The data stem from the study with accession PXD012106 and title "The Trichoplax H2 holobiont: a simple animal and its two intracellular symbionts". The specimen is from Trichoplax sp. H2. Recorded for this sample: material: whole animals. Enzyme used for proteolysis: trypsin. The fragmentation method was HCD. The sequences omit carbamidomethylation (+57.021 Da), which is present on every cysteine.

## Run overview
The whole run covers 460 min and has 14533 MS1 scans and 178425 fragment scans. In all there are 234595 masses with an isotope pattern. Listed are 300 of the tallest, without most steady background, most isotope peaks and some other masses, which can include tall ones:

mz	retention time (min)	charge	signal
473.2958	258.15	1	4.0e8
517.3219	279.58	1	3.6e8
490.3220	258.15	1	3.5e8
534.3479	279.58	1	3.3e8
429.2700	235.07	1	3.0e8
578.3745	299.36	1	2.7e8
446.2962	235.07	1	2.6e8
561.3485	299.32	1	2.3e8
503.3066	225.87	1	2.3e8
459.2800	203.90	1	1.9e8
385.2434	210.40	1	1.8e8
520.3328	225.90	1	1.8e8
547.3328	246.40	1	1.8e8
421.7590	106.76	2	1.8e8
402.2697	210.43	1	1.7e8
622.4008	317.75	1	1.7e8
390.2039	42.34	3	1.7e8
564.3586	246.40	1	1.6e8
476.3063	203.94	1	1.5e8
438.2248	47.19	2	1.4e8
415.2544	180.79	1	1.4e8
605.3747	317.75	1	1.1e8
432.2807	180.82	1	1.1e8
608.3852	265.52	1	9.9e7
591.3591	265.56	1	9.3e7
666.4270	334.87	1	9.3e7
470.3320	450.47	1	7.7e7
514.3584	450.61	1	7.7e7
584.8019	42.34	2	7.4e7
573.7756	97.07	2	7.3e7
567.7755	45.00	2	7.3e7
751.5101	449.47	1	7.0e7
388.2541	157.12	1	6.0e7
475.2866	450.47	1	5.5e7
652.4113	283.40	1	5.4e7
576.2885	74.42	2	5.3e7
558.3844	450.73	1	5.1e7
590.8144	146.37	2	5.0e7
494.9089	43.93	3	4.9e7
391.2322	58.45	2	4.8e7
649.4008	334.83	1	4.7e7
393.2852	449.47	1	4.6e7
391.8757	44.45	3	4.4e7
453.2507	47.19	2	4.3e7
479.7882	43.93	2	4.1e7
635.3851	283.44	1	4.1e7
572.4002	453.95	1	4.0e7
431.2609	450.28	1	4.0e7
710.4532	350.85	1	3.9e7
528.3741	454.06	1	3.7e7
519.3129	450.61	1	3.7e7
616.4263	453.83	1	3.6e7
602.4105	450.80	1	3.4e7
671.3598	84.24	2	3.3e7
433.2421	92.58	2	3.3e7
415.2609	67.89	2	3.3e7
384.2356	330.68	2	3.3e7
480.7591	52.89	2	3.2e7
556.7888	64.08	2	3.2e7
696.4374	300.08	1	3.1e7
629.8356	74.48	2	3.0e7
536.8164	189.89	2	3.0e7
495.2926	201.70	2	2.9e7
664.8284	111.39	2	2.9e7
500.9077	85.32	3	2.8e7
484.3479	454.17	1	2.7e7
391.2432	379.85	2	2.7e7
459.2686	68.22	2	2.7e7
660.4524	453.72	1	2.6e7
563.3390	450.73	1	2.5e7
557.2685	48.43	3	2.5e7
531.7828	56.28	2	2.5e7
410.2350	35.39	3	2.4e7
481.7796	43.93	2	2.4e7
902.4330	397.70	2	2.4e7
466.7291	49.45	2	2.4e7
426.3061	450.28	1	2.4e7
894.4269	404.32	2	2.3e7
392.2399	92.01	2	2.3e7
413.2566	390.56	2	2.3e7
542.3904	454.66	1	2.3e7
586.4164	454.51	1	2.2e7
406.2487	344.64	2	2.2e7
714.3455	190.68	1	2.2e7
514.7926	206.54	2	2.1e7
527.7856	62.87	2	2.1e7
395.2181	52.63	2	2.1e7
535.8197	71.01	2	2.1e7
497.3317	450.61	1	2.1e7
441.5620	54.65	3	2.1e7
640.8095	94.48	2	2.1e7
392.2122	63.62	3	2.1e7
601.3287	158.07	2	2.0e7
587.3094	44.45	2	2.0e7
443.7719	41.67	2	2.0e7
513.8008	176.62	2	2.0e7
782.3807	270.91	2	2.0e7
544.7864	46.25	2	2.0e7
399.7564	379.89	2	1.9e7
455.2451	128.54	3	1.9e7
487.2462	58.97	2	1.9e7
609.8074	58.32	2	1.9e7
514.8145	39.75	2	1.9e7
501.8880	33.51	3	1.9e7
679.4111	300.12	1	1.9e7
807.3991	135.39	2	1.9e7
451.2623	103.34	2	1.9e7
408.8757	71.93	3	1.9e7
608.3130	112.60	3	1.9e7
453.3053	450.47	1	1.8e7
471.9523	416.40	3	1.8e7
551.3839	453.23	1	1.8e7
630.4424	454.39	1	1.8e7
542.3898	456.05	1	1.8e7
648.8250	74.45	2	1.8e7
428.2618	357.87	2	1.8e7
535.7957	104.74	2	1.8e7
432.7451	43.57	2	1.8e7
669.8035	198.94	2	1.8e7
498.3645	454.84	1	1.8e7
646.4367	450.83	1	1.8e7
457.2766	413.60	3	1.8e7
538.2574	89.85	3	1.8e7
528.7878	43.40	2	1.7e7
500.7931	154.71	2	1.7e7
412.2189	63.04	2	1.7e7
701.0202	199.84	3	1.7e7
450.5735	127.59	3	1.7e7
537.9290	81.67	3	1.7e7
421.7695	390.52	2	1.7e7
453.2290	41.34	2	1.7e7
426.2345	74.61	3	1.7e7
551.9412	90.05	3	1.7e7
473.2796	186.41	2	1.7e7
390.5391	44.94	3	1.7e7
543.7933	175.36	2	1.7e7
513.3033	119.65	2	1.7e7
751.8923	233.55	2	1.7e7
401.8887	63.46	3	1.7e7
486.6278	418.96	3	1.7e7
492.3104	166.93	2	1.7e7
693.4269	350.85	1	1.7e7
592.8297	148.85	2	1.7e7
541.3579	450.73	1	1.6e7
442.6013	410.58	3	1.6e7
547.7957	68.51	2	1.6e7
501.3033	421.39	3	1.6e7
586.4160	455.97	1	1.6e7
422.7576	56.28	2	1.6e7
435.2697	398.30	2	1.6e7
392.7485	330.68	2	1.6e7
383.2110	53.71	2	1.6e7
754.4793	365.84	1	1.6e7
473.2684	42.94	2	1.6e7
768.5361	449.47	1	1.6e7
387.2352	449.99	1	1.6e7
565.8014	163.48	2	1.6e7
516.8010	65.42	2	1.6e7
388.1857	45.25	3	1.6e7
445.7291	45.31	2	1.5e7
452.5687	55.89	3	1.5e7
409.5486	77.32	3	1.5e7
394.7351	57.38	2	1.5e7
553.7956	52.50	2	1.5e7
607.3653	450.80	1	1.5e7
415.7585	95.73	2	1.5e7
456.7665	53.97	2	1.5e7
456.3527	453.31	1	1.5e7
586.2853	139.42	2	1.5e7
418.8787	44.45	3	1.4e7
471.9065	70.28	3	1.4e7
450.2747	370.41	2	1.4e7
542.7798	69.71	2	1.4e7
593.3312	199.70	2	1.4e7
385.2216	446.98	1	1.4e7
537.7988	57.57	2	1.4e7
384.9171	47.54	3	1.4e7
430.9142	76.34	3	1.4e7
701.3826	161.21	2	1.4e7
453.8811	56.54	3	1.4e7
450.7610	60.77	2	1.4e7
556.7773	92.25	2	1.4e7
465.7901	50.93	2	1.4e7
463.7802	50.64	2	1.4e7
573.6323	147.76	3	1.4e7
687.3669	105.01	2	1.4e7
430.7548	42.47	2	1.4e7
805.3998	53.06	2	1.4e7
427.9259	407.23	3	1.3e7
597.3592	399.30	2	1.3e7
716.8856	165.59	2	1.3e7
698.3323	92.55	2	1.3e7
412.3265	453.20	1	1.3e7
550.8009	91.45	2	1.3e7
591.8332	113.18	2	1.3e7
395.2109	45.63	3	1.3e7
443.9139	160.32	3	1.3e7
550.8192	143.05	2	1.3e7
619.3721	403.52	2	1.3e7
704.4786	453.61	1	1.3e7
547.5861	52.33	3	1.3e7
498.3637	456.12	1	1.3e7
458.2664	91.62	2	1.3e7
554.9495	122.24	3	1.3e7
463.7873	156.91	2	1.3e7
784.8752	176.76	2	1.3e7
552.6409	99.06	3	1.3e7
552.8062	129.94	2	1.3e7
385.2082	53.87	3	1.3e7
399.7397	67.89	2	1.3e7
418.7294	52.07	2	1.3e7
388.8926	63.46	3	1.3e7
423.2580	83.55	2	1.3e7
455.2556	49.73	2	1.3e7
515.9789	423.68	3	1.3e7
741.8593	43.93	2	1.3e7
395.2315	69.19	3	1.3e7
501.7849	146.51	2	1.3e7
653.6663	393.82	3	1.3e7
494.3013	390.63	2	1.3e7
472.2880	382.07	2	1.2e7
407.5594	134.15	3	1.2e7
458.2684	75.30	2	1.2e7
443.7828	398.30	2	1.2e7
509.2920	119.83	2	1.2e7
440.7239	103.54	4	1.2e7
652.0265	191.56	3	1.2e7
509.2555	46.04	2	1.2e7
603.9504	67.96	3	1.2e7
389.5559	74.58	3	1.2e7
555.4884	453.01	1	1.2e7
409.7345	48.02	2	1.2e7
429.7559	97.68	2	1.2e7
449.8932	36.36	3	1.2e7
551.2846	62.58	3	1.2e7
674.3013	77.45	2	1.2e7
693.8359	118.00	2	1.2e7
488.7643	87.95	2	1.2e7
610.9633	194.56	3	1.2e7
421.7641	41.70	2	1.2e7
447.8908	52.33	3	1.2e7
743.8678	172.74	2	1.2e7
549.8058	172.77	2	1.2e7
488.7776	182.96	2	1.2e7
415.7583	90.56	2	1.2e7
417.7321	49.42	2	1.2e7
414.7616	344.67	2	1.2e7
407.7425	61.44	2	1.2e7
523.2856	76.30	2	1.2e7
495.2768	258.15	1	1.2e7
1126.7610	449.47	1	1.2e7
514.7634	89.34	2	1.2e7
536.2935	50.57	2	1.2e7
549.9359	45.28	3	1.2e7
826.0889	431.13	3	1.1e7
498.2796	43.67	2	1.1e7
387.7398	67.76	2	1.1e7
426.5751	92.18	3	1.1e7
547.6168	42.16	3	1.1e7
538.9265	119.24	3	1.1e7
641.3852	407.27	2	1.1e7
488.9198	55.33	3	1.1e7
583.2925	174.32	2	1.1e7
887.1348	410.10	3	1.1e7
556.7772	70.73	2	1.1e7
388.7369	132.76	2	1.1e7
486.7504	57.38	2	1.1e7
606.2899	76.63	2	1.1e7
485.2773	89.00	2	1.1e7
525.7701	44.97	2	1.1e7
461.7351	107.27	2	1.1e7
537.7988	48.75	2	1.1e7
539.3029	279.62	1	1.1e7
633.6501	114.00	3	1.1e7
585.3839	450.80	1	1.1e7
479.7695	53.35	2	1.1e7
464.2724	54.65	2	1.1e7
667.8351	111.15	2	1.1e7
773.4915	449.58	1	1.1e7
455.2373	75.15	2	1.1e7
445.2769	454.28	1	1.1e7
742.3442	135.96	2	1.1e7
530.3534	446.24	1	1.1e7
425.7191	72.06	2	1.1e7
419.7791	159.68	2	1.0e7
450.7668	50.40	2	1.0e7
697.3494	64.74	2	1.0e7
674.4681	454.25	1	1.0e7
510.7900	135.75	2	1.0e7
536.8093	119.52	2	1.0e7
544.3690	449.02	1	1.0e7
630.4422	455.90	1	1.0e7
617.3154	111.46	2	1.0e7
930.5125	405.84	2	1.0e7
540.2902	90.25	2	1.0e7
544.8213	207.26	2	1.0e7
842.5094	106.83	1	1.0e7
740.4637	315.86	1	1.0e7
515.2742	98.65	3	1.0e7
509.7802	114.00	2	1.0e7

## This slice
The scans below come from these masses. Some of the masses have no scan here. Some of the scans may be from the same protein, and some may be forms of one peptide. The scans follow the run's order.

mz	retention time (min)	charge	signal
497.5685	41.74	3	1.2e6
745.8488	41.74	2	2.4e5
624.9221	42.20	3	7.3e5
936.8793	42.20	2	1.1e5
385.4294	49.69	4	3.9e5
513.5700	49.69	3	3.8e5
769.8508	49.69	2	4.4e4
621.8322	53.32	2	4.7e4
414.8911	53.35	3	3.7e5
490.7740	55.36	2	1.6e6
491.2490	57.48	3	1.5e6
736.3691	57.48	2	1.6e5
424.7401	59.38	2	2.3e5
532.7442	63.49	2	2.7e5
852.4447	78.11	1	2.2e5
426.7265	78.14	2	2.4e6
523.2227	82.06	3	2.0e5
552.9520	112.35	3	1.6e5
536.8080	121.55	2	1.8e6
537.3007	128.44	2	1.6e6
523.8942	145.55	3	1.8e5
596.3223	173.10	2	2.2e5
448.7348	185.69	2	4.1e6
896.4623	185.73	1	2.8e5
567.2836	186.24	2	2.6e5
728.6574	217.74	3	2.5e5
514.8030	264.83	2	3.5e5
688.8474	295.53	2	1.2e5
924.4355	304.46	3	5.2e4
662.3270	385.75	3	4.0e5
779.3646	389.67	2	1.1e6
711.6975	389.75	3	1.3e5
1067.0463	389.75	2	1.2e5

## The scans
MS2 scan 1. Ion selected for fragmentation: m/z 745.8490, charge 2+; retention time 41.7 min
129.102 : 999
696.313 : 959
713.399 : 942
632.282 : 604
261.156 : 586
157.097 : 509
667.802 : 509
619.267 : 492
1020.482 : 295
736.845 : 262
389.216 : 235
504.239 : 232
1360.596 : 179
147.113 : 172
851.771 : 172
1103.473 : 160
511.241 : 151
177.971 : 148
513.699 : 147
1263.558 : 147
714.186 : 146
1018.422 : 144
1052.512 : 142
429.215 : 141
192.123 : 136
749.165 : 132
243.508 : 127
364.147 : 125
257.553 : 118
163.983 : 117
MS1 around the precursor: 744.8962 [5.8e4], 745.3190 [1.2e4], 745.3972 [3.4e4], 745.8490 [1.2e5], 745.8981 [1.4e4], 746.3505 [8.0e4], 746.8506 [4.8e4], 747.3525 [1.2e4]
Proposed sequence: VGAGGECLKDDQNK
Confidence: 0.99
Protein: Uncharacterized protein (TRIADDRAFT_21436, B3RNB7, Trichoplax adhaerens)
Annotated peaks: 129.102 is a2 | 147.113 is y1 | 157.097 is b2 | 261.156 is y2 | 389.216 is y3 | 504.239 is y4 | 619.267 is y5 | 632.282 is y11^2 | 667.802 is y12^2 | 696.313 is y13^2 | 736.845 is prec-H2O^2 | 1020.482 is y8 | 1263.558 is y11

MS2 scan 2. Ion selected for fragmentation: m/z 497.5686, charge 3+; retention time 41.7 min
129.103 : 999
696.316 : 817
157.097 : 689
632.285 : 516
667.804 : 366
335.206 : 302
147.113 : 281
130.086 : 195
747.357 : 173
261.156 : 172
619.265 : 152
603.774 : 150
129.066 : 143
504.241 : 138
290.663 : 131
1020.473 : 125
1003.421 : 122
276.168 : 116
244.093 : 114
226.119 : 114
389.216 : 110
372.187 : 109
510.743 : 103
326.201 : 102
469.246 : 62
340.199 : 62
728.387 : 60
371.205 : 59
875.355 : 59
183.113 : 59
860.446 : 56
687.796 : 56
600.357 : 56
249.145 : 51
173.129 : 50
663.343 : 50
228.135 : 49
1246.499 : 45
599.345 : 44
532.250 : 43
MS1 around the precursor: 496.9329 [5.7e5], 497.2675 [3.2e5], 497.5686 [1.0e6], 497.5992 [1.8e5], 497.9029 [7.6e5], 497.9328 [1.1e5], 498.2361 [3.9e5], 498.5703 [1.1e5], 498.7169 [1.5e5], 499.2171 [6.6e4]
The same neutral mass as scan 1, in a different charge state and at about the same time. Recurring here: that scan's y2, y3, y4, y5, y8, y11^2, y12^2 and y13^2.
Proposed sequence: VGAGGECLKDDQNK
Confidence: 0.99
Protein: Uncharacterized protein (TRIADDRAFT_21436, B3RNB7, Trichoplax adhaerens)
Annotated peaks: 129.066 is int(GA) | 129.103 is a2 | 130.086 is y1-NH3 | 147.113 is y1 | 157.097 is b2 | 228.135 is b3 | 244.093 is int(DQ) | 261.156 is y2 | 371.205 is y3-H2O | 372.187 is y3-NH3 | 389.216 is y3 | 504.241 is y4 | 510.743 is y8^2 | 603.774 is y10^2 | 619.265 is y5 | 632.285 is y11^2 | 667.804 is y12^2 | 687.796 is y13-NH3^2 | 696.316 is y13^2 | 747.357 is y6 | 860.446 is y7 | 1020.473 is y8

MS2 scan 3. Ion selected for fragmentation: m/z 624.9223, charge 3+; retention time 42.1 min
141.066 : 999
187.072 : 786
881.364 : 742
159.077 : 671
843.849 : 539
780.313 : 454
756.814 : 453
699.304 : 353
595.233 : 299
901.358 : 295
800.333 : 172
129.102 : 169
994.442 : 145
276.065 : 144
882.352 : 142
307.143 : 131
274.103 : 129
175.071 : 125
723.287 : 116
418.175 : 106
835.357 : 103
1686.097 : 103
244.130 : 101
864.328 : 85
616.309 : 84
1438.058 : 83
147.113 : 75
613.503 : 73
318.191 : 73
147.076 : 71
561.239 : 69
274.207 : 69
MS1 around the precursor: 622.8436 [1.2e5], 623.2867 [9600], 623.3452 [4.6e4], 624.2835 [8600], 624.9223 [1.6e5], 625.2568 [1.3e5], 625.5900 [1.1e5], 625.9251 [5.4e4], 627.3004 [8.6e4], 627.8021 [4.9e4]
Proposed sequence: ADSSDCDKITGQCQCK
Confidence: 0.99
Protein: Uncharacterized protein (TRIADDRAFT_21436, B3RNB7, Trichoplax adhaerens)
Annotated peaks: 129.102 is y1-H2O | 147.076 is int(SS-CO) | 147.113 is y1 | 159.077 is a2 | 175.071 is int(SS) | 187.072 is b2 | 244.130 is int(DK) | 274.103 is b3 | 276.065 is int(DC) | 307.143 is y2 | 418.175 is y3-NH3 | 595.233 is y4 | 699.304 is y11^2 | 723.287 is y5 | 756.814 is y12^2 | 780.313 is y6 | 800.333 is y13^2 | 843.849 is y14^2 | 864.328 is y7-NH3 | 881.364 is y7 | 901.358 is y15^2 | 994.442 is y8

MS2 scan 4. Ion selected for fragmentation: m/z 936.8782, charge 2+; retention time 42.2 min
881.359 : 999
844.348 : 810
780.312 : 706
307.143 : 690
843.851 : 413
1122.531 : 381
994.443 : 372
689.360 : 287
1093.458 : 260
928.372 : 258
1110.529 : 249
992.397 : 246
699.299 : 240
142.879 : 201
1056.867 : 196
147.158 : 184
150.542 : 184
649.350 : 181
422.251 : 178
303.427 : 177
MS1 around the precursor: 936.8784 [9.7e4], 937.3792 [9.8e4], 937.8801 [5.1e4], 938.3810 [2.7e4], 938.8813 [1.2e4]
Same neutral mass as scan 3, at another charge and at about the same time. Shared peaks include scan 3's y2, y6, y7, y8, y11^2 and y14^2.
Proposed sequence: ADSSDCDKITGQCQCK
Confidence: 0.90
Protein: Uncharacterized protein (TRIADDRAFT_21436, B3RNB7, Trichoplax adhaerens)
Annotated peaks: 307.143 is y2 | 699.299 is y11^2 | 780.312 is y6 | 843.851 is y14^2 | 844.348 is y14^2 13C | 881.359 is y7 | 928.372 is prec-NH3^2 | 992.397 is b9 | 994.443 is y8 | 1122.531 is y9

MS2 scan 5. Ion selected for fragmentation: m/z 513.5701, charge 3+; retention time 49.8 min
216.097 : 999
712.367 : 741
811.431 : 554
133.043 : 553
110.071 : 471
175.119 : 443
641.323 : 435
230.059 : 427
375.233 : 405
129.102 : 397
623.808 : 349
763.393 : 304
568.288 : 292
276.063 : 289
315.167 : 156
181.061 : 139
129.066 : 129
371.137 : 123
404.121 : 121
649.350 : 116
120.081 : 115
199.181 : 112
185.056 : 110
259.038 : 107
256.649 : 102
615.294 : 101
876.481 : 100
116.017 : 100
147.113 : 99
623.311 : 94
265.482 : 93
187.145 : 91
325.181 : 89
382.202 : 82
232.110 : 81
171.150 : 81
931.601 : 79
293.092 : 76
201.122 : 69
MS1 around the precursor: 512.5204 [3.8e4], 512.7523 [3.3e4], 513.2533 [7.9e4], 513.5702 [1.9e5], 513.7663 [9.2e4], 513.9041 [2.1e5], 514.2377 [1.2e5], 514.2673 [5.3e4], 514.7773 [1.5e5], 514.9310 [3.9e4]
Proposed sequence: CDQCVINHHSLR
Confidence: 0.99
Protein: Uncharacterized protein (TRIADDRAFT_21436, B3RNB7, Trichoplax adhaerens)
Annotated peaks: 110.071 is immonium H | 133.043 is a1 | 175.119 is y1 | 201.122 is int(SL) | 256.649 is y4^2 | 276.063 is b2 | 325.181 is y5^2 | 375.233 is y3 | 382.202 is y6^2 | 404.121 is b3 | 568.288 is y9^2 | 623.311 is y10-H2O^2 | 623.808 is y10-NH3^2 | 649.350 is y5 | 763.393 is y6 | 876.481 is y7

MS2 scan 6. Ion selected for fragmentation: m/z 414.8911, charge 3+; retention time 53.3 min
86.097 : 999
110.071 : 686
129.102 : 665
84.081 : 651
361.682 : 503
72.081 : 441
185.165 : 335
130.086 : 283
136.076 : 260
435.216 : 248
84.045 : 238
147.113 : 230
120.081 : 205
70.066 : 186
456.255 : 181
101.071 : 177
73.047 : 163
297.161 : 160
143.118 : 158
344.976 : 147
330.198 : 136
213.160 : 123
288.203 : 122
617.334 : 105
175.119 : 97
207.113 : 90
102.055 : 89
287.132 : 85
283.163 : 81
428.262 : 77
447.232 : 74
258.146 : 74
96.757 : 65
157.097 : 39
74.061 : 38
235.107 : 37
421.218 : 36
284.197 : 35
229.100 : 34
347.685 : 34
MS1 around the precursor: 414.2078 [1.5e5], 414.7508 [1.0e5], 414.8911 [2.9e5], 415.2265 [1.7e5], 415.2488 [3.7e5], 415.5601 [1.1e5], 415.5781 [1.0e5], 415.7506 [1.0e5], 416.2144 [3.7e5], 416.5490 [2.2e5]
Proposed sequence: REGLHEFVQK
Confidence: 0.99
Protein: Non-specific serine/threonine protein kinase (TRIADDRAFT_27989, B3S191, Trichoplax adhaerens)
Annotated peaks: 72.081 is immonium V | 74.061 is y1^2 | 84.045 is immonium E-H2O | 84.081 is immonium K-NH3 | 86.097 is immonium L/I | 101.071 is immonium Q | 102.055 is immonium E | 110.071 is immonium H | 120.081 is immonium F | 129.102 is y1-H2O | 130.086 is y1-NH3 | 147.113 is y1 | 258.146 is y2-NH3 | 297.161 is b5^2 | 361.682 is b6^2 | 428.262 is a4 | 435.216 is b7^2 | 456.255 is b4

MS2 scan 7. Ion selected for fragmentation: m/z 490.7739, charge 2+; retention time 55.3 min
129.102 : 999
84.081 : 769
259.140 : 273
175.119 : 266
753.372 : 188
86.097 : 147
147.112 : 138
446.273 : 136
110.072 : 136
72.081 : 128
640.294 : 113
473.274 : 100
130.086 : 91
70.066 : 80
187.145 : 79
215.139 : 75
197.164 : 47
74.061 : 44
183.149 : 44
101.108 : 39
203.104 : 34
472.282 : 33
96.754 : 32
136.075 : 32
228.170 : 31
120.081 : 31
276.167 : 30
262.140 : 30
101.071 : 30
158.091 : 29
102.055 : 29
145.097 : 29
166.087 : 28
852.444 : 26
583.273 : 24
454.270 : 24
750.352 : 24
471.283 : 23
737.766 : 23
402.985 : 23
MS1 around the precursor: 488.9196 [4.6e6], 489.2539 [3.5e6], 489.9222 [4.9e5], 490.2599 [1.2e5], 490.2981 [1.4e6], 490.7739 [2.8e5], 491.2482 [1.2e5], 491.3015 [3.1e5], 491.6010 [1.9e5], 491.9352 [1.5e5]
Proposed sequence: KVLGSSFDK
Confidence: 0.99
Protein: Tetraspanin (TRIADDRAFT_63102, B3RRZ5, Trichoplax adhaerens)
Annotated peaks: 72.081 is immonium V | 84.081 is immonium K-NH3 | 86.097 is immonium L/I | 101.108 is a1 | 120.081 is immonium F | 129.102 is y1-H2O | 130.086 is y1-NH3 | 147.112 is y1 | 228.170 is b2 | 262.140 is y2 | 583.273 is y5 | 640.294 is y6 | 753.372 is y7 | 852.444 is y8

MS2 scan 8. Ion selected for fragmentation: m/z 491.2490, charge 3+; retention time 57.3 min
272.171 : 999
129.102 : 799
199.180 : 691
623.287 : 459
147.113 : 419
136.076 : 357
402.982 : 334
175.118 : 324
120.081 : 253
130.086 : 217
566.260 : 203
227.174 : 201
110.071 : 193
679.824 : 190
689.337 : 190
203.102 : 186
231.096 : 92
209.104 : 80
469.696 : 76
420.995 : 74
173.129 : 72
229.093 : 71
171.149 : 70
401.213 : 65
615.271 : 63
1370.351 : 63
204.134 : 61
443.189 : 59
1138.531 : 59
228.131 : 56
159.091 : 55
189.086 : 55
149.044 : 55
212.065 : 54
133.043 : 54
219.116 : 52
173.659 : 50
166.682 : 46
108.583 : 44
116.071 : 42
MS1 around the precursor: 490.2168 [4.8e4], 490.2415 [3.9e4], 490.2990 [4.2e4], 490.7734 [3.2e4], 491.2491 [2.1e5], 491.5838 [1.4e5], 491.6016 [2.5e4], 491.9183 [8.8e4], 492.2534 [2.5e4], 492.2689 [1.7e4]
Proposed sequence: ILNNDNVCKEPR
Confidence: 0.99
Protein: Non-specific serine/threonine protein kinase (TRIADDRAFT_27989, B3S191, Trichoplax adhaerens)
Annotated peaks: 133.043 is immonium C(cam) | 175.118 is y1 | 199.180 is a2 | 227.174 is b2 | 228.131 is int(LN) | 229.093 is int(NN) | 272.171 is y2 | 401.213 is y3 | 443.189 is int(NDNV) | 566.260 is y9^2 | 623.287 is y10^2 | 679.824 is y11^2 | 689.337 is y5

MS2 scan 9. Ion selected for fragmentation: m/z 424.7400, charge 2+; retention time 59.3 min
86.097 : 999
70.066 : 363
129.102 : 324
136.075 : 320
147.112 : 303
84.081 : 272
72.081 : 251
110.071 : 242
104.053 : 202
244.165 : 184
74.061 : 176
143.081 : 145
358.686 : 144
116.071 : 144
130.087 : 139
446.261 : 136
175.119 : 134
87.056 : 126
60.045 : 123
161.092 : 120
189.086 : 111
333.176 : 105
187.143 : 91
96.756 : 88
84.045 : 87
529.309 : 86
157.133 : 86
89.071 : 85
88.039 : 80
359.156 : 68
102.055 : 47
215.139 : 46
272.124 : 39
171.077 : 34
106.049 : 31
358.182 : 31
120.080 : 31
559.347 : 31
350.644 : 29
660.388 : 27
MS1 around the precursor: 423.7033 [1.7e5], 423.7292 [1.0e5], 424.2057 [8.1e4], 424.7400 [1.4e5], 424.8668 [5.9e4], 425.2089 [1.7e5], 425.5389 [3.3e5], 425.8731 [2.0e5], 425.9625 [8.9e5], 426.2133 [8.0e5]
Proposed sequence: STTIIGEK
Confidence: 0.99
Protein: Uncharacterized protein (TRIADDRAFT_21436, B3RNB7, Trichoplax adhaerens)
Annotated peaks: 60.045 is a1 | 74.061 is immonium T | 84.045 is immonium E-H2O | 84.081 is immonium K-NH3 | 86.097 is immonium L/I | 102.055 is immonium E | 129.102 is y1-H2O | 130.087 is y1-NH3 | 147.112 is y1 | 161.092 is a2 | 171.077 is b2-H2O | 189.086 is b2 | 272.124 is b3-H2O | 333.176 is y3 | 446.261 is y4 | 559.347 is y5 | 660.388 is y6

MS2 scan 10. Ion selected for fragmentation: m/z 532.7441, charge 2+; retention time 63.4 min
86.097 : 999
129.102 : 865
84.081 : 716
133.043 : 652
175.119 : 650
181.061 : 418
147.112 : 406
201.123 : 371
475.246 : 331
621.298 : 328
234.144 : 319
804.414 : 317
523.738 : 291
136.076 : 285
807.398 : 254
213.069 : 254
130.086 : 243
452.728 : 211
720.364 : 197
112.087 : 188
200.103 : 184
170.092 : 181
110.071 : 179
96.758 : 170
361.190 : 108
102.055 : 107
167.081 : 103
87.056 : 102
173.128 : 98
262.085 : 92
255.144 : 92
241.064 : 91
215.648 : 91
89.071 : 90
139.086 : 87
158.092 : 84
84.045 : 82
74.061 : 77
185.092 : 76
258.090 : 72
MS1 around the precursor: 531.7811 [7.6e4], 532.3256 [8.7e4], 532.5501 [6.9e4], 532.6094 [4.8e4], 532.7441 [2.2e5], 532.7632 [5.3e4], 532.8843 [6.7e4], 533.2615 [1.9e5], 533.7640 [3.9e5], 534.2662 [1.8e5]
Proposed sequence: CPSVCNLSK
Confidence: 0.90
Protein: Uncharacterized protein (TRIADDRAFT_21436, B3RNB7, Trichoplax adhaerens)
Annotated peaks: 84.081 is immonium K-NH3 | 86.097 is immonium L/I | 87.056 is immonium N | 129.102 is y1-H2O | 130.086 is y1-NH3 | 133.043 is a1 | 147.112 is y1 | 234.144 is y2 | 258.090 is b2 | 452.728 is y8^2 | 523.738 is prec-H2O^2 | 621.298 is y5 | 720.364 is y6 | 807.398 is y7

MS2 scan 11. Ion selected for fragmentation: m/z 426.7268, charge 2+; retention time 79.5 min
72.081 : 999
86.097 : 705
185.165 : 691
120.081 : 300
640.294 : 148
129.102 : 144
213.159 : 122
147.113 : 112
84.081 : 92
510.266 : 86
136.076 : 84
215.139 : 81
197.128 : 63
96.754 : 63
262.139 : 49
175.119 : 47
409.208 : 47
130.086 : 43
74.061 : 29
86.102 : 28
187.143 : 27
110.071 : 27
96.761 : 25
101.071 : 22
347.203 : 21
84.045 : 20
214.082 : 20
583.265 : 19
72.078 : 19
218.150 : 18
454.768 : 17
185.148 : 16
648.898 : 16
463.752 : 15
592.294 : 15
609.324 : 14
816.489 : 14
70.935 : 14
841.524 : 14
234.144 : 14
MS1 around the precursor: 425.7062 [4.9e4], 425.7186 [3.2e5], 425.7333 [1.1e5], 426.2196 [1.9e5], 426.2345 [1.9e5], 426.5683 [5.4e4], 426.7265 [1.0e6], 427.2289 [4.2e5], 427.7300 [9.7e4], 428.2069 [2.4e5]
Compared with scan 7, this peptide measures about 128.09 Da lighter. Recurring here: that scan's y1, y2 and y6.
Proposed sequence: VLGSSFDK
Confidence: 0.95
Lower-ranked matches: VIGSSFDK (confidence 0.05)
Protein: Tetraspanin (TRIADDRAFT_63102, B3RRZ5, Trichoplax adhaerens)
Annotated peaks (best match): 72.081 is immonium V | 84.081 is immonium K-NH3 | 86.097 is immonium L/I | 120.081 is immonium F | 129.102 is y1-H2O | 130.086 is y1-NH3 | 147.113 is y1 | 185.165 is a2 | 213.159 is b2 | 262.139 is y2 | 409.208 is y3 | 640.294 is y6

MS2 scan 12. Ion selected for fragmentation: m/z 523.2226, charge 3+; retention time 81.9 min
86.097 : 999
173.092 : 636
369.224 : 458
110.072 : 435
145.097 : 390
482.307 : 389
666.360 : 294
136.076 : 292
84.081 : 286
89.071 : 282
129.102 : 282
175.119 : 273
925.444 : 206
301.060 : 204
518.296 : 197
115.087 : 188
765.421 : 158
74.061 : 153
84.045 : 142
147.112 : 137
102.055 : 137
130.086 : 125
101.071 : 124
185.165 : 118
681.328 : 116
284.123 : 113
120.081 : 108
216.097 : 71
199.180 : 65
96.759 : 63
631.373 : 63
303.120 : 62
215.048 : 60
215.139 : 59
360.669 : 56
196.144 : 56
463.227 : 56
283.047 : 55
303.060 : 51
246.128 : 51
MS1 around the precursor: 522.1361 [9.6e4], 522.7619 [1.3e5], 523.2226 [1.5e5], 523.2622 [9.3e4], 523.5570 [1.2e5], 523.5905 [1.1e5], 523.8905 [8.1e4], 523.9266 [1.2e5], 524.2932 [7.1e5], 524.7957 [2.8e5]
Proposed sequence: ACNCHPFGTNSFR
Confidence: 0.90
Protein: Uncharacterized protein (TRIADDRAFT_21436, B3RNB7, Trichoplax adhaerens)
Annotated peaks: 74.061 is immonium T | 110.072 is immonium H | 120.081 is immonium F | 175.119 is y1 | 463.227 is y8^2 | 681.328 is y6 | 925.444 is y8

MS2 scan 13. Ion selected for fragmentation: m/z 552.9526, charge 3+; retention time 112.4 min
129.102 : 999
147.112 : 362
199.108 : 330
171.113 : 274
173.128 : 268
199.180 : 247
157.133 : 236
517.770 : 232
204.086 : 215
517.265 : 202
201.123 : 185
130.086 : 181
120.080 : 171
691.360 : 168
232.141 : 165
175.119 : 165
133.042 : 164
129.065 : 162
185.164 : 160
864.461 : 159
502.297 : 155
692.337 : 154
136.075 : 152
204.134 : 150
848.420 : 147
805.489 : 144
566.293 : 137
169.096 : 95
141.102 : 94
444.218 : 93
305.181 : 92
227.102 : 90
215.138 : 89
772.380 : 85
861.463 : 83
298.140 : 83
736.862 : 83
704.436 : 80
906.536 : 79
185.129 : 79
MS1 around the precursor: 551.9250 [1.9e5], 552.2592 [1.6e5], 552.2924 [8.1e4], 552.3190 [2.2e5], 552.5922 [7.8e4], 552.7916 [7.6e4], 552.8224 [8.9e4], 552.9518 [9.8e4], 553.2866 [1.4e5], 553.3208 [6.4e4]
Proposed sequence: IACSINHAVALSDTGK
Confidence: 0.90
Protein: Uncharacterized protein (TRIADDRAFT_56074, B3RTX0, Trichoplax adhaerens)
Annotated peaks: 129.102 is y1-H2O | 130.086 is y1-NH3 | 133.042 is immonium C(cam) | 147.112 is y1 | 157.133 is a2 | 185.129 is b2 | 204.134 is y2 | 305.181 is y3 | 691.360 is y7 | 736.862 is y14^2 | 772.380 is y15^2 | 861.463 is y9

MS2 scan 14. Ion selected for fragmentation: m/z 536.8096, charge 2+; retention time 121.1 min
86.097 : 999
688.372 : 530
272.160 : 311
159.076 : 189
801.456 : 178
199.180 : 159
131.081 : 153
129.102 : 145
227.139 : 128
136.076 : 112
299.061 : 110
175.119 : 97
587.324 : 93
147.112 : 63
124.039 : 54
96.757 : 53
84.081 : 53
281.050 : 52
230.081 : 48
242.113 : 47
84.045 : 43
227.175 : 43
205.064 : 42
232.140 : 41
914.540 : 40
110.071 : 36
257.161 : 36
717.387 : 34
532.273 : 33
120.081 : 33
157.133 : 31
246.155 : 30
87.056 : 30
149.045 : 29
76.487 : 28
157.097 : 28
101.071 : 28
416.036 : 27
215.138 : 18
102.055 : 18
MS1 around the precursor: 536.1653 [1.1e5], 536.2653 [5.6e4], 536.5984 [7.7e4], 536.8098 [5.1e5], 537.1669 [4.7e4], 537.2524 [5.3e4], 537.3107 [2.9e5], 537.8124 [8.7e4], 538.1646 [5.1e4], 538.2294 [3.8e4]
Proposed sequence: SALITNNLAR
Confidence: 0.99
Protein: 40S ribosomal protein S12 (TRIADDRAFT_36212, B3S0X8, Trichoplax adhaerens)
Annotated peaks: 86.097 is immonium L/I | 87.056 is immonium N | 131.081 is a2 | 159.076 is b2 | 175.119 is y1 | 199.180 is int(LI-CO) | 215.138 is int(IT) | 227.175 is int(LI) | 246.155 is y2 | 272.160 is b3 | 587.324 is y5 | 688.372 is y6 | 801.456 is y7 | 914.540 is y8

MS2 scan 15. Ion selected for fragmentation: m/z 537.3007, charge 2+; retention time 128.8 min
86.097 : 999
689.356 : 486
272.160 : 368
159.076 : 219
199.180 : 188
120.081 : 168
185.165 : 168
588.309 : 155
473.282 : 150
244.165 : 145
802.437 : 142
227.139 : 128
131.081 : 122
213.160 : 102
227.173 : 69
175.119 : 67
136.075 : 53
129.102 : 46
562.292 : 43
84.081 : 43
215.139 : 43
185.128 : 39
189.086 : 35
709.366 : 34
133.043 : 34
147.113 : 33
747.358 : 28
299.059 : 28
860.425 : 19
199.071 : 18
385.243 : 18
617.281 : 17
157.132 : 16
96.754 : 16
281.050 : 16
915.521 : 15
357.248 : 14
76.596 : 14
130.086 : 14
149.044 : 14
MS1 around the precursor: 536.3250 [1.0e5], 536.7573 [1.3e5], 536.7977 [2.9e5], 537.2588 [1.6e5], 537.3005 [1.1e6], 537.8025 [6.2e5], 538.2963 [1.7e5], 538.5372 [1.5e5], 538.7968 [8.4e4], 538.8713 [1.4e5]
Against scan 14, this peptide measures about 0.98 Da heavier. The peaks in common include that scan's b2, b3 and y1. Moved by the same mass: scan 14's y5 to 588.309, y6 to 689.356, y7 to 802.437, y8 to 915.521.
Proposed sequence: SALITN(deam)NLAR
Confidence: 0.98
Protein: 40S ribosomal protein S12 (TRIADDRAFT_36212, B3S0X8, Trichoplax adhaerens)
Annotated peaks: 86.097 is immonium L/I | 131.081 is a2 | 157.132 is int(AL-CO) | 159.076 is b2 | 175.119 is y1 | 185.128 is int(AL) | 199.180 is int(LI-CO) | 215.139 is int(IT) | 227.173 is int(LI) | 244.165 is a3 | 272.160 is b3 | 357.248 is a4 | 385.243 is b4 | 473.282 is y4 | 588.309 is y5 | 689.356 is y6 | 802.437 is y7 | 915.521 is y8

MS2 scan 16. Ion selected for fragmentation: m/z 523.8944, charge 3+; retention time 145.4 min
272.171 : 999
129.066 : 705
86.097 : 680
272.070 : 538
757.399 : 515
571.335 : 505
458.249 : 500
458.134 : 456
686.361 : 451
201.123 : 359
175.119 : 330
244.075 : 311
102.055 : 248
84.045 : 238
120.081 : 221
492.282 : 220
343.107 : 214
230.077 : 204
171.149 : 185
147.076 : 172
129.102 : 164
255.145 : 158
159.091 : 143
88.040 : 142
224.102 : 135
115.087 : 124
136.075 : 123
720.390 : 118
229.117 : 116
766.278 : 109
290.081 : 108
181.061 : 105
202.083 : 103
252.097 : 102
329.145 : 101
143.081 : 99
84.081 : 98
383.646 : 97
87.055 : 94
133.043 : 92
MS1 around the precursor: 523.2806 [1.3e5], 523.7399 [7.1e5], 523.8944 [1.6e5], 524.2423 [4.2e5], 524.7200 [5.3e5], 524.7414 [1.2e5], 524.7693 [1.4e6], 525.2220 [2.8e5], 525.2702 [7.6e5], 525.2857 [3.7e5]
Proposed sequence: FDGNAISVPDSCCK
Confidence: 0.60
Protein: Tetraspanin (TRIADDRAFT_63102, B3RRZ5, Trichoplax adhaerens), if the peptide is right
Annotated peaks: 84.081 is immonium K-NH3 | 86.097 is immonium L/I | 87.055 is immonium N | 88.040 is immonium D | 120.081 is immonium F | 129.102 is y1-H2O | 133.043 is immonium C(cam) | 383.646 is y6^2 | 766.278 is y6

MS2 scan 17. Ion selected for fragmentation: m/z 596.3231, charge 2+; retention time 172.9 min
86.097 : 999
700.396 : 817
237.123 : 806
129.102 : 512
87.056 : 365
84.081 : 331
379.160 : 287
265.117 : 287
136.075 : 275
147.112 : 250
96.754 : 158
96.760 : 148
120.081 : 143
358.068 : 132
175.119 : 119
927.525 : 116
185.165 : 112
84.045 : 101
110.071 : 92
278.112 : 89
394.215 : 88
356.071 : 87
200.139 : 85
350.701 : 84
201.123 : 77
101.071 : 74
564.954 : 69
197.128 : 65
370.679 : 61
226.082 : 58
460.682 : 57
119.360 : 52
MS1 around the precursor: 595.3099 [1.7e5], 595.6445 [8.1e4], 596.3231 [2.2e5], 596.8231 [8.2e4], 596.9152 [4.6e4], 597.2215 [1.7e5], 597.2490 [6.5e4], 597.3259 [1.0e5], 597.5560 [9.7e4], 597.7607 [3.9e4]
Proposed sequence: TYNLPVSEIR
Confidence: 0.90
Protein: Uncharacterized protein (TRIADDRAFT_21436, B3RNB7, Trichoplax adhaerens)
Annotated peaks: 84.045 is immonium E-H2O | 86.097 is immonium L/I | 87.056 is immonium N | 136.075 is immonium Y | 175.119 is y1 | 197.128 is int(PV) | 237.123 is a2 | 265.117 is b2 | 278.112 is int(YN) | 350.701 is y6^2 | 379.160 is b3 | 700.396 is y6 | 927.525 is y8

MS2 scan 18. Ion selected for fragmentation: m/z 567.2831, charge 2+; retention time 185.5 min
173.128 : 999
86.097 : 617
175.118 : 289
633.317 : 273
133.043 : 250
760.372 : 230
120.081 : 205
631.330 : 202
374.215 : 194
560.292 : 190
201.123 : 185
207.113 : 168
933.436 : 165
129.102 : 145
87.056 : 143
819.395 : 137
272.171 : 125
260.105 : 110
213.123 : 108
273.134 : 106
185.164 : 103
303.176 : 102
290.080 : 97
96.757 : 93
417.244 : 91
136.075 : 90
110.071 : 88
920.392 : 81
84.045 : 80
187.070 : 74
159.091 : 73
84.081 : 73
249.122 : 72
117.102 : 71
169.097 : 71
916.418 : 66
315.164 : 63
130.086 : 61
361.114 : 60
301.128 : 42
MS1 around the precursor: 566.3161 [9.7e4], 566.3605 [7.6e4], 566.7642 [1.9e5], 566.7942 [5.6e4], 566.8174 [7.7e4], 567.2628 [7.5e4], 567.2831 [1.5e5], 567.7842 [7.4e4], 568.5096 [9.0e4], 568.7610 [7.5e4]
Proposed sequence: SINWTDLER
Confidence: 0.99
Protein: Non-specific serine/threonine protein kinase (TRIADDRAFT_27989, B3S191, Trichoplax adhaerens)
Annotated peaks: 84.045 is immonium E-H2O | 86.097 is immonium L/I | 87.056 is immonium N | 159.091 is immonium W | 173.128 is a2 | 175.118 is y1 | 201.123 is b2 | 273.134 is int(NW-CO) | 301.128 is int(NW) | 315.164 is b3 | 417.244 is y3 | 633.317 is y5 | 819.395 is y6 | 916.418 is y7-NH3 | 933.436 is y7

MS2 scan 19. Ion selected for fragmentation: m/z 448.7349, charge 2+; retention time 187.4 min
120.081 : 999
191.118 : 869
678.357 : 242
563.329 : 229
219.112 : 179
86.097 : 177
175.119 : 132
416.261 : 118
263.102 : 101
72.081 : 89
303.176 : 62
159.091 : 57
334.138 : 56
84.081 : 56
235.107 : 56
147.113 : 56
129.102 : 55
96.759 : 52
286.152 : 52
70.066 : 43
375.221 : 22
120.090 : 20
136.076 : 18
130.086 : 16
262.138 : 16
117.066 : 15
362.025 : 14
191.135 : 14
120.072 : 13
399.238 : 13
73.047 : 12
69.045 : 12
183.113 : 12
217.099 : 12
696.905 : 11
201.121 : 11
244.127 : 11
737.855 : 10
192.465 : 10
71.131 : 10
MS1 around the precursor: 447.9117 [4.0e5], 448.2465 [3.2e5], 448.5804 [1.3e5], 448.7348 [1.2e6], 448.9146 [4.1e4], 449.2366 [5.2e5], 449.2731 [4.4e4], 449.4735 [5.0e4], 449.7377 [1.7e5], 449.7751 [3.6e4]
Proposed sequence: AFDFLQR
Confidence: 0.99
Protein: Tetraspanin (TRIADDRAFT_63102, B3RRZ5, Trichoplax adhaerens)
Annotated peaks: 86.097 is immonium L/I | 120.081 is immonium F | 175.119 is y1 | 191.118 is a2 | 219.112 is b2 | 235.107 is int(FD-CO) | 263.102 is int(FD) | 286.152 is y2-NH3 | 303.176 is y2 | 334.138 is b3 | 399.238 is y3-NH3 | 416.261 is y3 | 563.329 is y4 | 678.357 is y5

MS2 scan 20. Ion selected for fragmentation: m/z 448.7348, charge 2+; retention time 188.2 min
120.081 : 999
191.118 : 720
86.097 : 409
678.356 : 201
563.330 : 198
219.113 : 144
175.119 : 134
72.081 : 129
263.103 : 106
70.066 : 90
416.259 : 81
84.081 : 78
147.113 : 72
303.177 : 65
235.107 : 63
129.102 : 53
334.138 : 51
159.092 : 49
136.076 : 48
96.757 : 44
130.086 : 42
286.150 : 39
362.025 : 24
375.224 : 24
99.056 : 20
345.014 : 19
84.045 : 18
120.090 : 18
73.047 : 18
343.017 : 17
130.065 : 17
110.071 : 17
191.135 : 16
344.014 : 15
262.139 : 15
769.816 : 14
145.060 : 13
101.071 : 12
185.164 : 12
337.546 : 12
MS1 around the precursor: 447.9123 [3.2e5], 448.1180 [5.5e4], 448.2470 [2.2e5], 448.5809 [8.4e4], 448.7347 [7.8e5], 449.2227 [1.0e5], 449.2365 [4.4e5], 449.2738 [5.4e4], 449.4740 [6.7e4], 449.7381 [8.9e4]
The same precursor as scan 19. The peaks in common include that scan's b2, b3, y1, y2, y3, y4 and y5.
Proposed sequence: AFDFLQR
Confidence: 0.99
Protein: Tetraspanin (TRIADDRAFT_63102, B3RRZ5, Trichoplax adhaerens)
Annotated peaks: 84.045 is immonium Q-NH3 | 86.097 is immonium L/I | 101.071 is immonium Q | 120.081 is immonium F | 175.119 is y1 | 191.118 is a2 | 219.113 is b2 | 235.107 is int(FD-CO) | 263.103 is int(FD) | 286.150 is y2-NH3 | 303.177 is y2 | 334.138 is b3 | 416.259 is y3 | 563.330 is y4 | 678.356 is y5

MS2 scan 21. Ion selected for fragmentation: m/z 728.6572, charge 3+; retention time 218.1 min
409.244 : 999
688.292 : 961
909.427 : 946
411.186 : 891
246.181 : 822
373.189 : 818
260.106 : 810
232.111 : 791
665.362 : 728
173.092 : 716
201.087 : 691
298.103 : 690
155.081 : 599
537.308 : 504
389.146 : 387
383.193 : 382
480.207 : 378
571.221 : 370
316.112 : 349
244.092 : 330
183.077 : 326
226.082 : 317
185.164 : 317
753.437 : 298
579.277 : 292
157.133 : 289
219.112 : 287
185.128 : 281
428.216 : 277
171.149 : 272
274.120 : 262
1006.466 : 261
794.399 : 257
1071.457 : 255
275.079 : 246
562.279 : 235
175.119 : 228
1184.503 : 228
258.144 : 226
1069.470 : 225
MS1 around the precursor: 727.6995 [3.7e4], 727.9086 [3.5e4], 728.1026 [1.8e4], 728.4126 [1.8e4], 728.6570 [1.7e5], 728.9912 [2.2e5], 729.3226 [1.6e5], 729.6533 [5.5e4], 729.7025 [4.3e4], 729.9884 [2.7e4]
Proposed sequence: EADLCVLAENCDEQQYVK
Confidence: 0.99
Protein: 40S ribosomal protein S12 (TRIADDRAFT_36212, B3S0X8, Trichoplax adhaerens)
Annotated peaks: 157.133 is int(LA-CO) | 173.092 is a2 | 183.077 is b2-H2O | 185.128 is int(LA) | 201.087 is b2 | 226.082 is int(EN-H2O) | 232.111 is int(CV-CO) | 244.092 is int(EN) | 246.181 is y2 | 260.106 is int(CV) | 274.120 is int(LC) | 275.079 is int(NC) | 298.103 is b3-H2O | 316.112 is b3 | 373.189 is int(LCV) | 389.146 is int(DLC) | 409.244 is y3 | 411.186 is b4-H2O | 428.216 is int(LAEN) | 537.308 is y4 | 571.221 is b5-H2O | 665.362 is y5 | 688.292 is b6 | 794.399 is y6 | 909.427 is y7 | 1069.470 is y8

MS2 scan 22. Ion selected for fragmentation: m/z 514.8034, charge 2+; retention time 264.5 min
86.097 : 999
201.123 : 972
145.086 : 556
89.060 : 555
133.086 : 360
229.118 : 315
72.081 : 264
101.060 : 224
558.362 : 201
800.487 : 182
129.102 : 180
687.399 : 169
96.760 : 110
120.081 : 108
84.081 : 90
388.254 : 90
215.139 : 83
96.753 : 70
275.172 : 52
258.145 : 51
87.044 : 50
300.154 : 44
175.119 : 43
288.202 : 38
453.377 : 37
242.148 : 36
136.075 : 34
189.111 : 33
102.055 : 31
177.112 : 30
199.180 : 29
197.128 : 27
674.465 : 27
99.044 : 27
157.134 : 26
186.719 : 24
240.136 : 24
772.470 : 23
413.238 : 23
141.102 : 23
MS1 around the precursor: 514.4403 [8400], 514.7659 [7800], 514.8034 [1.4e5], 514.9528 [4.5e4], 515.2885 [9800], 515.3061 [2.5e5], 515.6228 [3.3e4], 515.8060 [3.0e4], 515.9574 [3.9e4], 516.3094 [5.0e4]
Proposed sequence: DILEGLLQK
Confidence: 0.99
Protein: Non-specific serine/threonine protein kinase (TRIADDRAFT_27989, B3S191, Trichoplax adhaerens)
Annotated peaks: 84.081 is immonium K-NH3 | 86.097 is immonium L/I | 102.055 is immonium E | 129.102 is y1-H2O | 201.123 is a2 | 229.118 is b2 | 242.148 is int(LQ) | 258.145 is y2-NH3 | 275.172 is y2 | 300.154 is int(LEG) | 388.254 is y3 | 413.238 is int(ILEG) | 558.362 is y5 | 687.399 is y6 | 800.487 is y7

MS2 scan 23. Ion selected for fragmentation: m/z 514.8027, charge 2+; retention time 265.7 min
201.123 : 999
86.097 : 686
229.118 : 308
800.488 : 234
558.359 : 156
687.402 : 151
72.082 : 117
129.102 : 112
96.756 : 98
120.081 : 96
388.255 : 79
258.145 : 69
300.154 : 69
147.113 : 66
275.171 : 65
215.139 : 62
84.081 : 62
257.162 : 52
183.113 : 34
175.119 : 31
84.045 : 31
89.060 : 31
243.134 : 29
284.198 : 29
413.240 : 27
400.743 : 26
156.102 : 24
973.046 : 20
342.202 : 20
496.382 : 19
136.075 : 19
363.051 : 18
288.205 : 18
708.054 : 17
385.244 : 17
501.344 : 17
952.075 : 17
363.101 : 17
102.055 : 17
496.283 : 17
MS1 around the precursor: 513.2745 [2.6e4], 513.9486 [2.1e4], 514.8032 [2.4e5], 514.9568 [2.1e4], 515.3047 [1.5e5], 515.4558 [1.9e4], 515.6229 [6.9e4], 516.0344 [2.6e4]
Same precursor as scan 22. Shared peaks include scan 22's b2, y2, y3, y5, y6 and y7.
Proposed sequence: DILEGLLQK
Confidence: 0.99
Protein: Non-specific serine/threonine protein kinase (TRIADDRAFT_27989, B3S191, Trichoplax adhaerens)
Annotated peaks: 84.045 is immonium E-H2O | 84.081 is immonium K-NH3 | 86.097 is immonium L/I | 102.055 is immonium E | 129.102 is y1-H2O | 147.113 is y1 | 201.123 is a2 | 215.139 is int(LE-CO) | 229.118 is b2 | 243.134 is int(LE) | 257.162 is y2-H2O | 258.145 is y2-NH3 | 275.171 is y2 | 284.198 is int(GLL) | 300.154 is int(LEG) | 342.202 is b3 | 388.255 is y3 | 400.743 is y7^2 | 413.240 is int(ILEG) | 501.344 is y4 | 558.359 is y5 | 687.402 is y6 | 800.488 is y7

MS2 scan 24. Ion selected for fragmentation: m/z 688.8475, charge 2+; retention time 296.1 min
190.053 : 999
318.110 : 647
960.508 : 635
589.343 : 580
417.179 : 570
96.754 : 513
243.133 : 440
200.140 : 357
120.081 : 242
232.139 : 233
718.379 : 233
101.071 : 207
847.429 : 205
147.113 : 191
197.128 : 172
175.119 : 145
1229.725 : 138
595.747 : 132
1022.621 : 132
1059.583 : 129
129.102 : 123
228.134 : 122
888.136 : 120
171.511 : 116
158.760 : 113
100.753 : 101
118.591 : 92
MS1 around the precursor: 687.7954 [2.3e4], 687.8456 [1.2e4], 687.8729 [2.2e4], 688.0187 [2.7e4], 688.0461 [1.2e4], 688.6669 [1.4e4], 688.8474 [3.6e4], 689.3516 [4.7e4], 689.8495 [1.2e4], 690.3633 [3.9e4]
Proposed sequence: not identified

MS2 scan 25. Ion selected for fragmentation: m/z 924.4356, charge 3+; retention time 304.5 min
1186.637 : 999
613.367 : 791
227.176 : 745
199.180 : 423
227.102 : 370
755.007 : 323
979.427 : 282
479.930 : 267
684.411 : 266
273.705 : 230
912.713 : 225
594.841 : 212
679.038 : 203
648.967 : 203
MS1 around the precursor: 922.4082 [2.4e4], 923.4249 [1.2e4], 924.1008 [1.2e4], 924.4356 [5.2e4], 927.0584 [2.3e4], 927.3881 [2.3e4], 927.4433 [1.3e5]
Proposed sequence: EGIEASDTTNTFCGTPEYLAPEVLR isolated at M+1
Confidence: 0.60
Protein: Non-specific serine/threonine protein kinase (TRIADDRAFT_27989, B3S191, Trichoplax adhaerens), if the peptide is right
Annotated peaks: 613.367 is y5 | 684.411 is y6 | 1186.637 is y10

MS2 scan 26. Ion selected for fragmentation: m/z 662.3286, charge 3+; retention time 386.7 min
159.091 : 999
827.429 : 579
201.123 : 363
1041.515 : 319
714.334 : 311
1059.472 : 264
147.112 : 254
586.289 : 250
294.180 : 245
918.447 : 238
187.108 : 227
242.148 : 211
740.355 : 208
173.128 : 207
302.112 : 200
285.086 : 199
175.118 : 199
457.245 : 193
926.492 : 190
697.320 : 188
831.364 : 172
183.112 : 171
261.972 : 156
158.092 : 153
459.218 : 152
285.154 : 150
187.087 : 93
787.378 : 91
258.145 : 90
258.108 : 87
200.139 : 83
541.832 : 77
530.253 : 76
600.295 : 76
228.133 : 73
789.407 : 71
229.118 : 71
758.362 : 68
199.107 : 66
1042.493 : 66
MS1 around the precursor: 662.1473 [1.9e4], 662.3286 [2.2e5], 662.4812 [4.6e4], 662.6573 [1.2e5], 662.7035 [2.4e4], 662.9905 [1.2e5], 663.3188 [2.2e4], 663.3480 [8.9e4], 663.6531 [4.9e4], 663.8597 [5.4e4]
Proposed sequence: EVAKDSGAWDVLQEYFK
Confidence: 0.99
Protein: 40S ribosomal protein S12 (TRIADDRAFT_36212, B3S0X8, Trichoplax adhaerens)
Annotated peaks: 147.112 is y1 | 159.091 is immonium W | 200.139 is int(AK) | 201.123 is a2 | 229.118 is b2 | 242.148 is int(LQ) | 258.108 is int(QE) | 294.180 is y2 | 302.112 is int(WD) | 457.245 is y3 | 586.289 is y4 | 697.320 is y5-NH3 | 714.334 is y5 | 740.355 is b8-H2O | 758.362 is b8 | 827.429 is y6 | 926.492 is y7 | 1041.515 is y8 | 1059.472 is b10

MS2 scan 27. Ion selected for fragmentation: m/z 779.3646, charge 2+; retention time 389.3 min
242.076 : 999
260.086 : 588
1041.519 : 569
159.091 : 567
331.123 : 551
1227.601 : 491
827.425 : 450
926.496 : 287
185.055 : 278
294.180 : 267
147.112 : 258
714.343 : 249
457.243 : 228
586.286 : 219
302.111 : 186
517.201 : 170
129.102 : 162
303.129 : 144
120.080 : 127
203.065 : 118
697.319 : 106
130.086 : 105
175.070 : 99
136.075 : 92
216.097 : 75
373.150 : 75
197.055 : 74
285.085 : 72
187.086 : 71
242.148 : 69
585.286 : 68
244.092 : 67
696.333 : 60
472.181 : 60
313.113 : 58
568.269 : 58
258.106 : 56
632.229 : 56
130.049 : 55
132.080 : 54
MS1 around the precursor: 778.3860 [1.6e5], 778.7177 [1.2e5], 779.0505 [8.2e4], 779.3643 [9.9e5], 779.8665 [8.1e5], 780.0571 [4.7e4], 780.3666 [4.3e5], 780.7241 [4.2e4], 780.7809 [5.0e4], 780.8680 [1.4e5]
Against scan 26, the neutral mass is about 427.25 Da lighter. The peaks in common include scan 26's y1, y2, y3, y4, y5, y6, y7 and y8. Shifted by that mass: scan 26's b10 to 632.229 (b6 here).
Proposed sequence: DSGAWDVLQEYFK
Confidence: 0.99
Protein: 40S ribosomal protein S12 (TRIADDRAFT_36212, B3S0X8, Trichoplax adhaerens)
Annotated peaks: 120.080 is immonium F | 129.102 is y1-H2O | 130.086 is y1-NH3 | 136.075 is immonium Y | 147.112 is y1 | 159.091 is immonium W | 175.070 is a2 | 185.055 is b2-H2O | 203.065 is b2 | 216.097 is int(SGA) | 242.076 is b3-H2O | 242.148 is int(LQ) | 258.106 is int(QE) | 260.086 is b3 | 294.180 is y2 | 302.111 is int(WD) | 303.129 is a4 | 313.113 is b4-H2O | 331.123 is b4 | 373.150 is int(AWD) | 457.243 is y3 | 517.201 is b5 | 568.269 is y4-H2O | 586.286 is y4 | 632.229 is b6 | 696.333 is y5-H2O | 697.319 is y5-NH3 | 714.343 is y5 | 827.425 is y6 | 926.496 is y7 | 1041.519 is y8 | 1227.601 is y9

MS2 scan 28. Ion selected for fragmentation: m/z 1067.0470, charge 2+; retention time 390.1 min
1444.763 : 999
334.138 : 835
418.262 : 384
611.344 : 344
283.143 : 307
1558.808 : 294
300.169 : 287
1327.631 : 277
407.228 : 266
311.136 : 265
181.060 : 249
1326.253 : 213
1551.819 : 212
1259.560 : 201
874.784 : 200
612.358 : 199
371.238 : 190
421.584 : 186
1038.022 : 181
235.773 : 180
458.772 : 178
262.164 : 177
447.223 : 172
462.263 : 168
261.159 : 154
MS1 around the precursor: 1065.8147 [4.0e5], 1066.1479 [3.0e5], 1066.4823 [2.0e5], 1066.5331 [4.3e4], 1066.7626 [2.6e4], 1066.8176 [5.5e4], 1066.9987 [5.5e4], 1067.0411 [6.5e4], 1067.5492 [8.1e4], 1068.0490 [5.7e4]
Proposed sequence: ADFLQNPELSDWVTVSALK
Confidence: 0.90
Protein: Uncharacterized protein (TRIADDRAFT_21436, B3RNB7, Trichoplax adhaerens)
Annotated peaks: 334.138 is b3 | 418.262 is y4 | 447.223 is b4 | 1444.763 is y13 | 1558.808 is y14

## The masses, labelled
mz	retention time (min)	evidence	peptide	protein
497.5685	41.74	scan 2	VGAGGECLKDDQNK	Uncharacterized protein (B3RNB7)
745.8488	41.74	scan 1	VGAGGECLKDDQNK	Uncharacterized protein (B3RNB7)
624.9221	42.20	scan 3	ADSSDCDKITGQCQCK	Uncharacterized protein (B3RNB7)
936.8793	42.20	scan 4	ADSSDCDKITGQCQCK	Uncharacterized protein (B3RNB7)
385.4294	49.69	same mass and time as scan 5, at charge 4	CDQCVINHHSLR	Uncharacterized protein (B3RNB7)
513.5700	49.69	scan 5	CDQCVINHHSLR	Uncharacterized protein (B3RNB7)
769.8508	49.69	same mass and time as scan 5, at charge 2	CDQCVINHHSLR	Uncharacterized protein (B3RNB7)
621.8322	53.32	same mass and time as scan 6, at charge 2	REGLHEFVQK	Non-specific serine/threonine protein kinase (B3S191)
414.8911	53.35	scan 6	REGLHEFVQK	Non-specific serine/threonine protein kinase (B3S191)
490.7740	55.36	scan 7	KVLGSSFDK	Tetraspanin (B3RRZ5)
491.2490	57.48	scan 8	ILNNDNVCKEPR	Non-specific serine/threonine protein kinase (B3S191)
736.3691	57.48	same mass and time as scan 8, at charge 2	ILNNDNVCKEPR	Non-specific serine/threonine protein kinase (B3S191)
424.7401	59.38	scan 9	STTIIGEK	Uncharacterized protein (B3RNB7)
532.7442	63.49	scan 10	CPSVCNLSK	Uncharacterized protein (B3RNB7)
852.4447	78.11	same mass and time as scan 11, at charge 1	VLGSSFDK	Tetraspanin (B3RRZ5)
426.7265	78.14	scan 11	VLGSSFDK	Tetraspanin (B3RRZ5)
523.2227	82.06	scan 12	ACNCHPFGTNSFR	Uncharacterized protein (B3RNB7)
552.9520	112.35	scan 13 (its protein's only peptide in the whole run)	IACSINHAVALSDTGK	Uncharacterized protein (B3RTX0) (rests on one peptide)
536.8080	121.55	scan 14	SALITNNLAR	40S ribosomal protein S12 (B3S0X8)
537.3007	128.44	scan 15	SALITN(deam)NLAR	40S ribosomal protein S12 (B3S0X8)
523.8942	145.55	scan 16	FDGNAISVPDSCCK (uncertain)	Tetraspanin (B3RRZ5), if the peptide is right
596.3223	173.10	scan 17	TYNLPVSEIR	Uncharacterized protein (B3RNB7)
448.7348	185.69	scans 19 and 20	AFDFLQR	Tetraspanin (B3RRZ5)
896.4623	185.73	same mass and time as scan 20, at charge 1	AFDFLQR	Tetraspanin (B3RRZ5)
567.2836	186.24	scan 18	SINWTDLER	Non-specific serine/threonine protein kinase (B3S191)
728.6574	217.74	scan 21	EADLCVLAENCDEQQYVK	40S ribosomal protein S12 (B3S0X8)
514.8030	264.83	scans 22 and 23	DILEGLLQK	Non-specific serine/threonine protein kinase (B3S191)
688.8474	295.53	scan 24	unknown	-
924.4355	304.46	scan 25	EGIEASDTTNTFCGTPEYLAPEVLR isolated at M+1 (uncertain)	Non-specific serine/threonine protein kinase (B3S191), if the peptide is right
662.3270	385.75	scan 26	EVAKDSGAWDVLQEYFK	40S ribosomal protein S12 (B3S0X8)
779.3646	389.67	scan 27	DSGAWDVLQEYFK	40S ribosomal protein S12 (B3S0X8)
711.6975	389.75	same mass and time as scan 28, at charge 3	ADFLQNPELSDWVTVSALK	Uncharacterized protein (B3RNB7)
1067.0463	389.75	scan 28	ADFLQNPELSDWVTVSALK	Uncharacterized protein (B3RNB7)

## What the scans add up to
- Scans 1, 2, 3, 4, 5, 9, 10, 12, 17 and 28: 8 peptides of Uncharacterized protein (TRIADDRAFT_21436, B3RNB7, Trichoplax adhaerens). These scans cover residues 31-40, 81-99, 303-318, 644-666, 760-772 and 888-907 of its 991 residues.
- Scans 6, 8, 18, 22 and 23: 4 peptides of Non-specific serine/threonine protein kinase (TRIADDRAFT_27989, B3S191, Trichoplax adhaerens). These scans cover residues 59-80, 362-370 and 394-402 of its 472 residues. Scan 25 may belong here too.
- Scans 7, 11, 19 and 20: 3 peptides of Tetraspanin (TRIADDRAFT_63102, B3RRZ5, Trichoplax adhaerens). These scans cover residues 113-121 and 137-143 of its 246 residues. Scan 16 may belong here too.
- Scans 14, 15, 21, 26 and 27: 4 peptides of 40S ribosomal protein S12 (TRIADDRAFT_36212, B3S0X8, Trichoplax adhaerens). These scans cover residues 35-44, 57-74 and 124-140 of its 145 residues.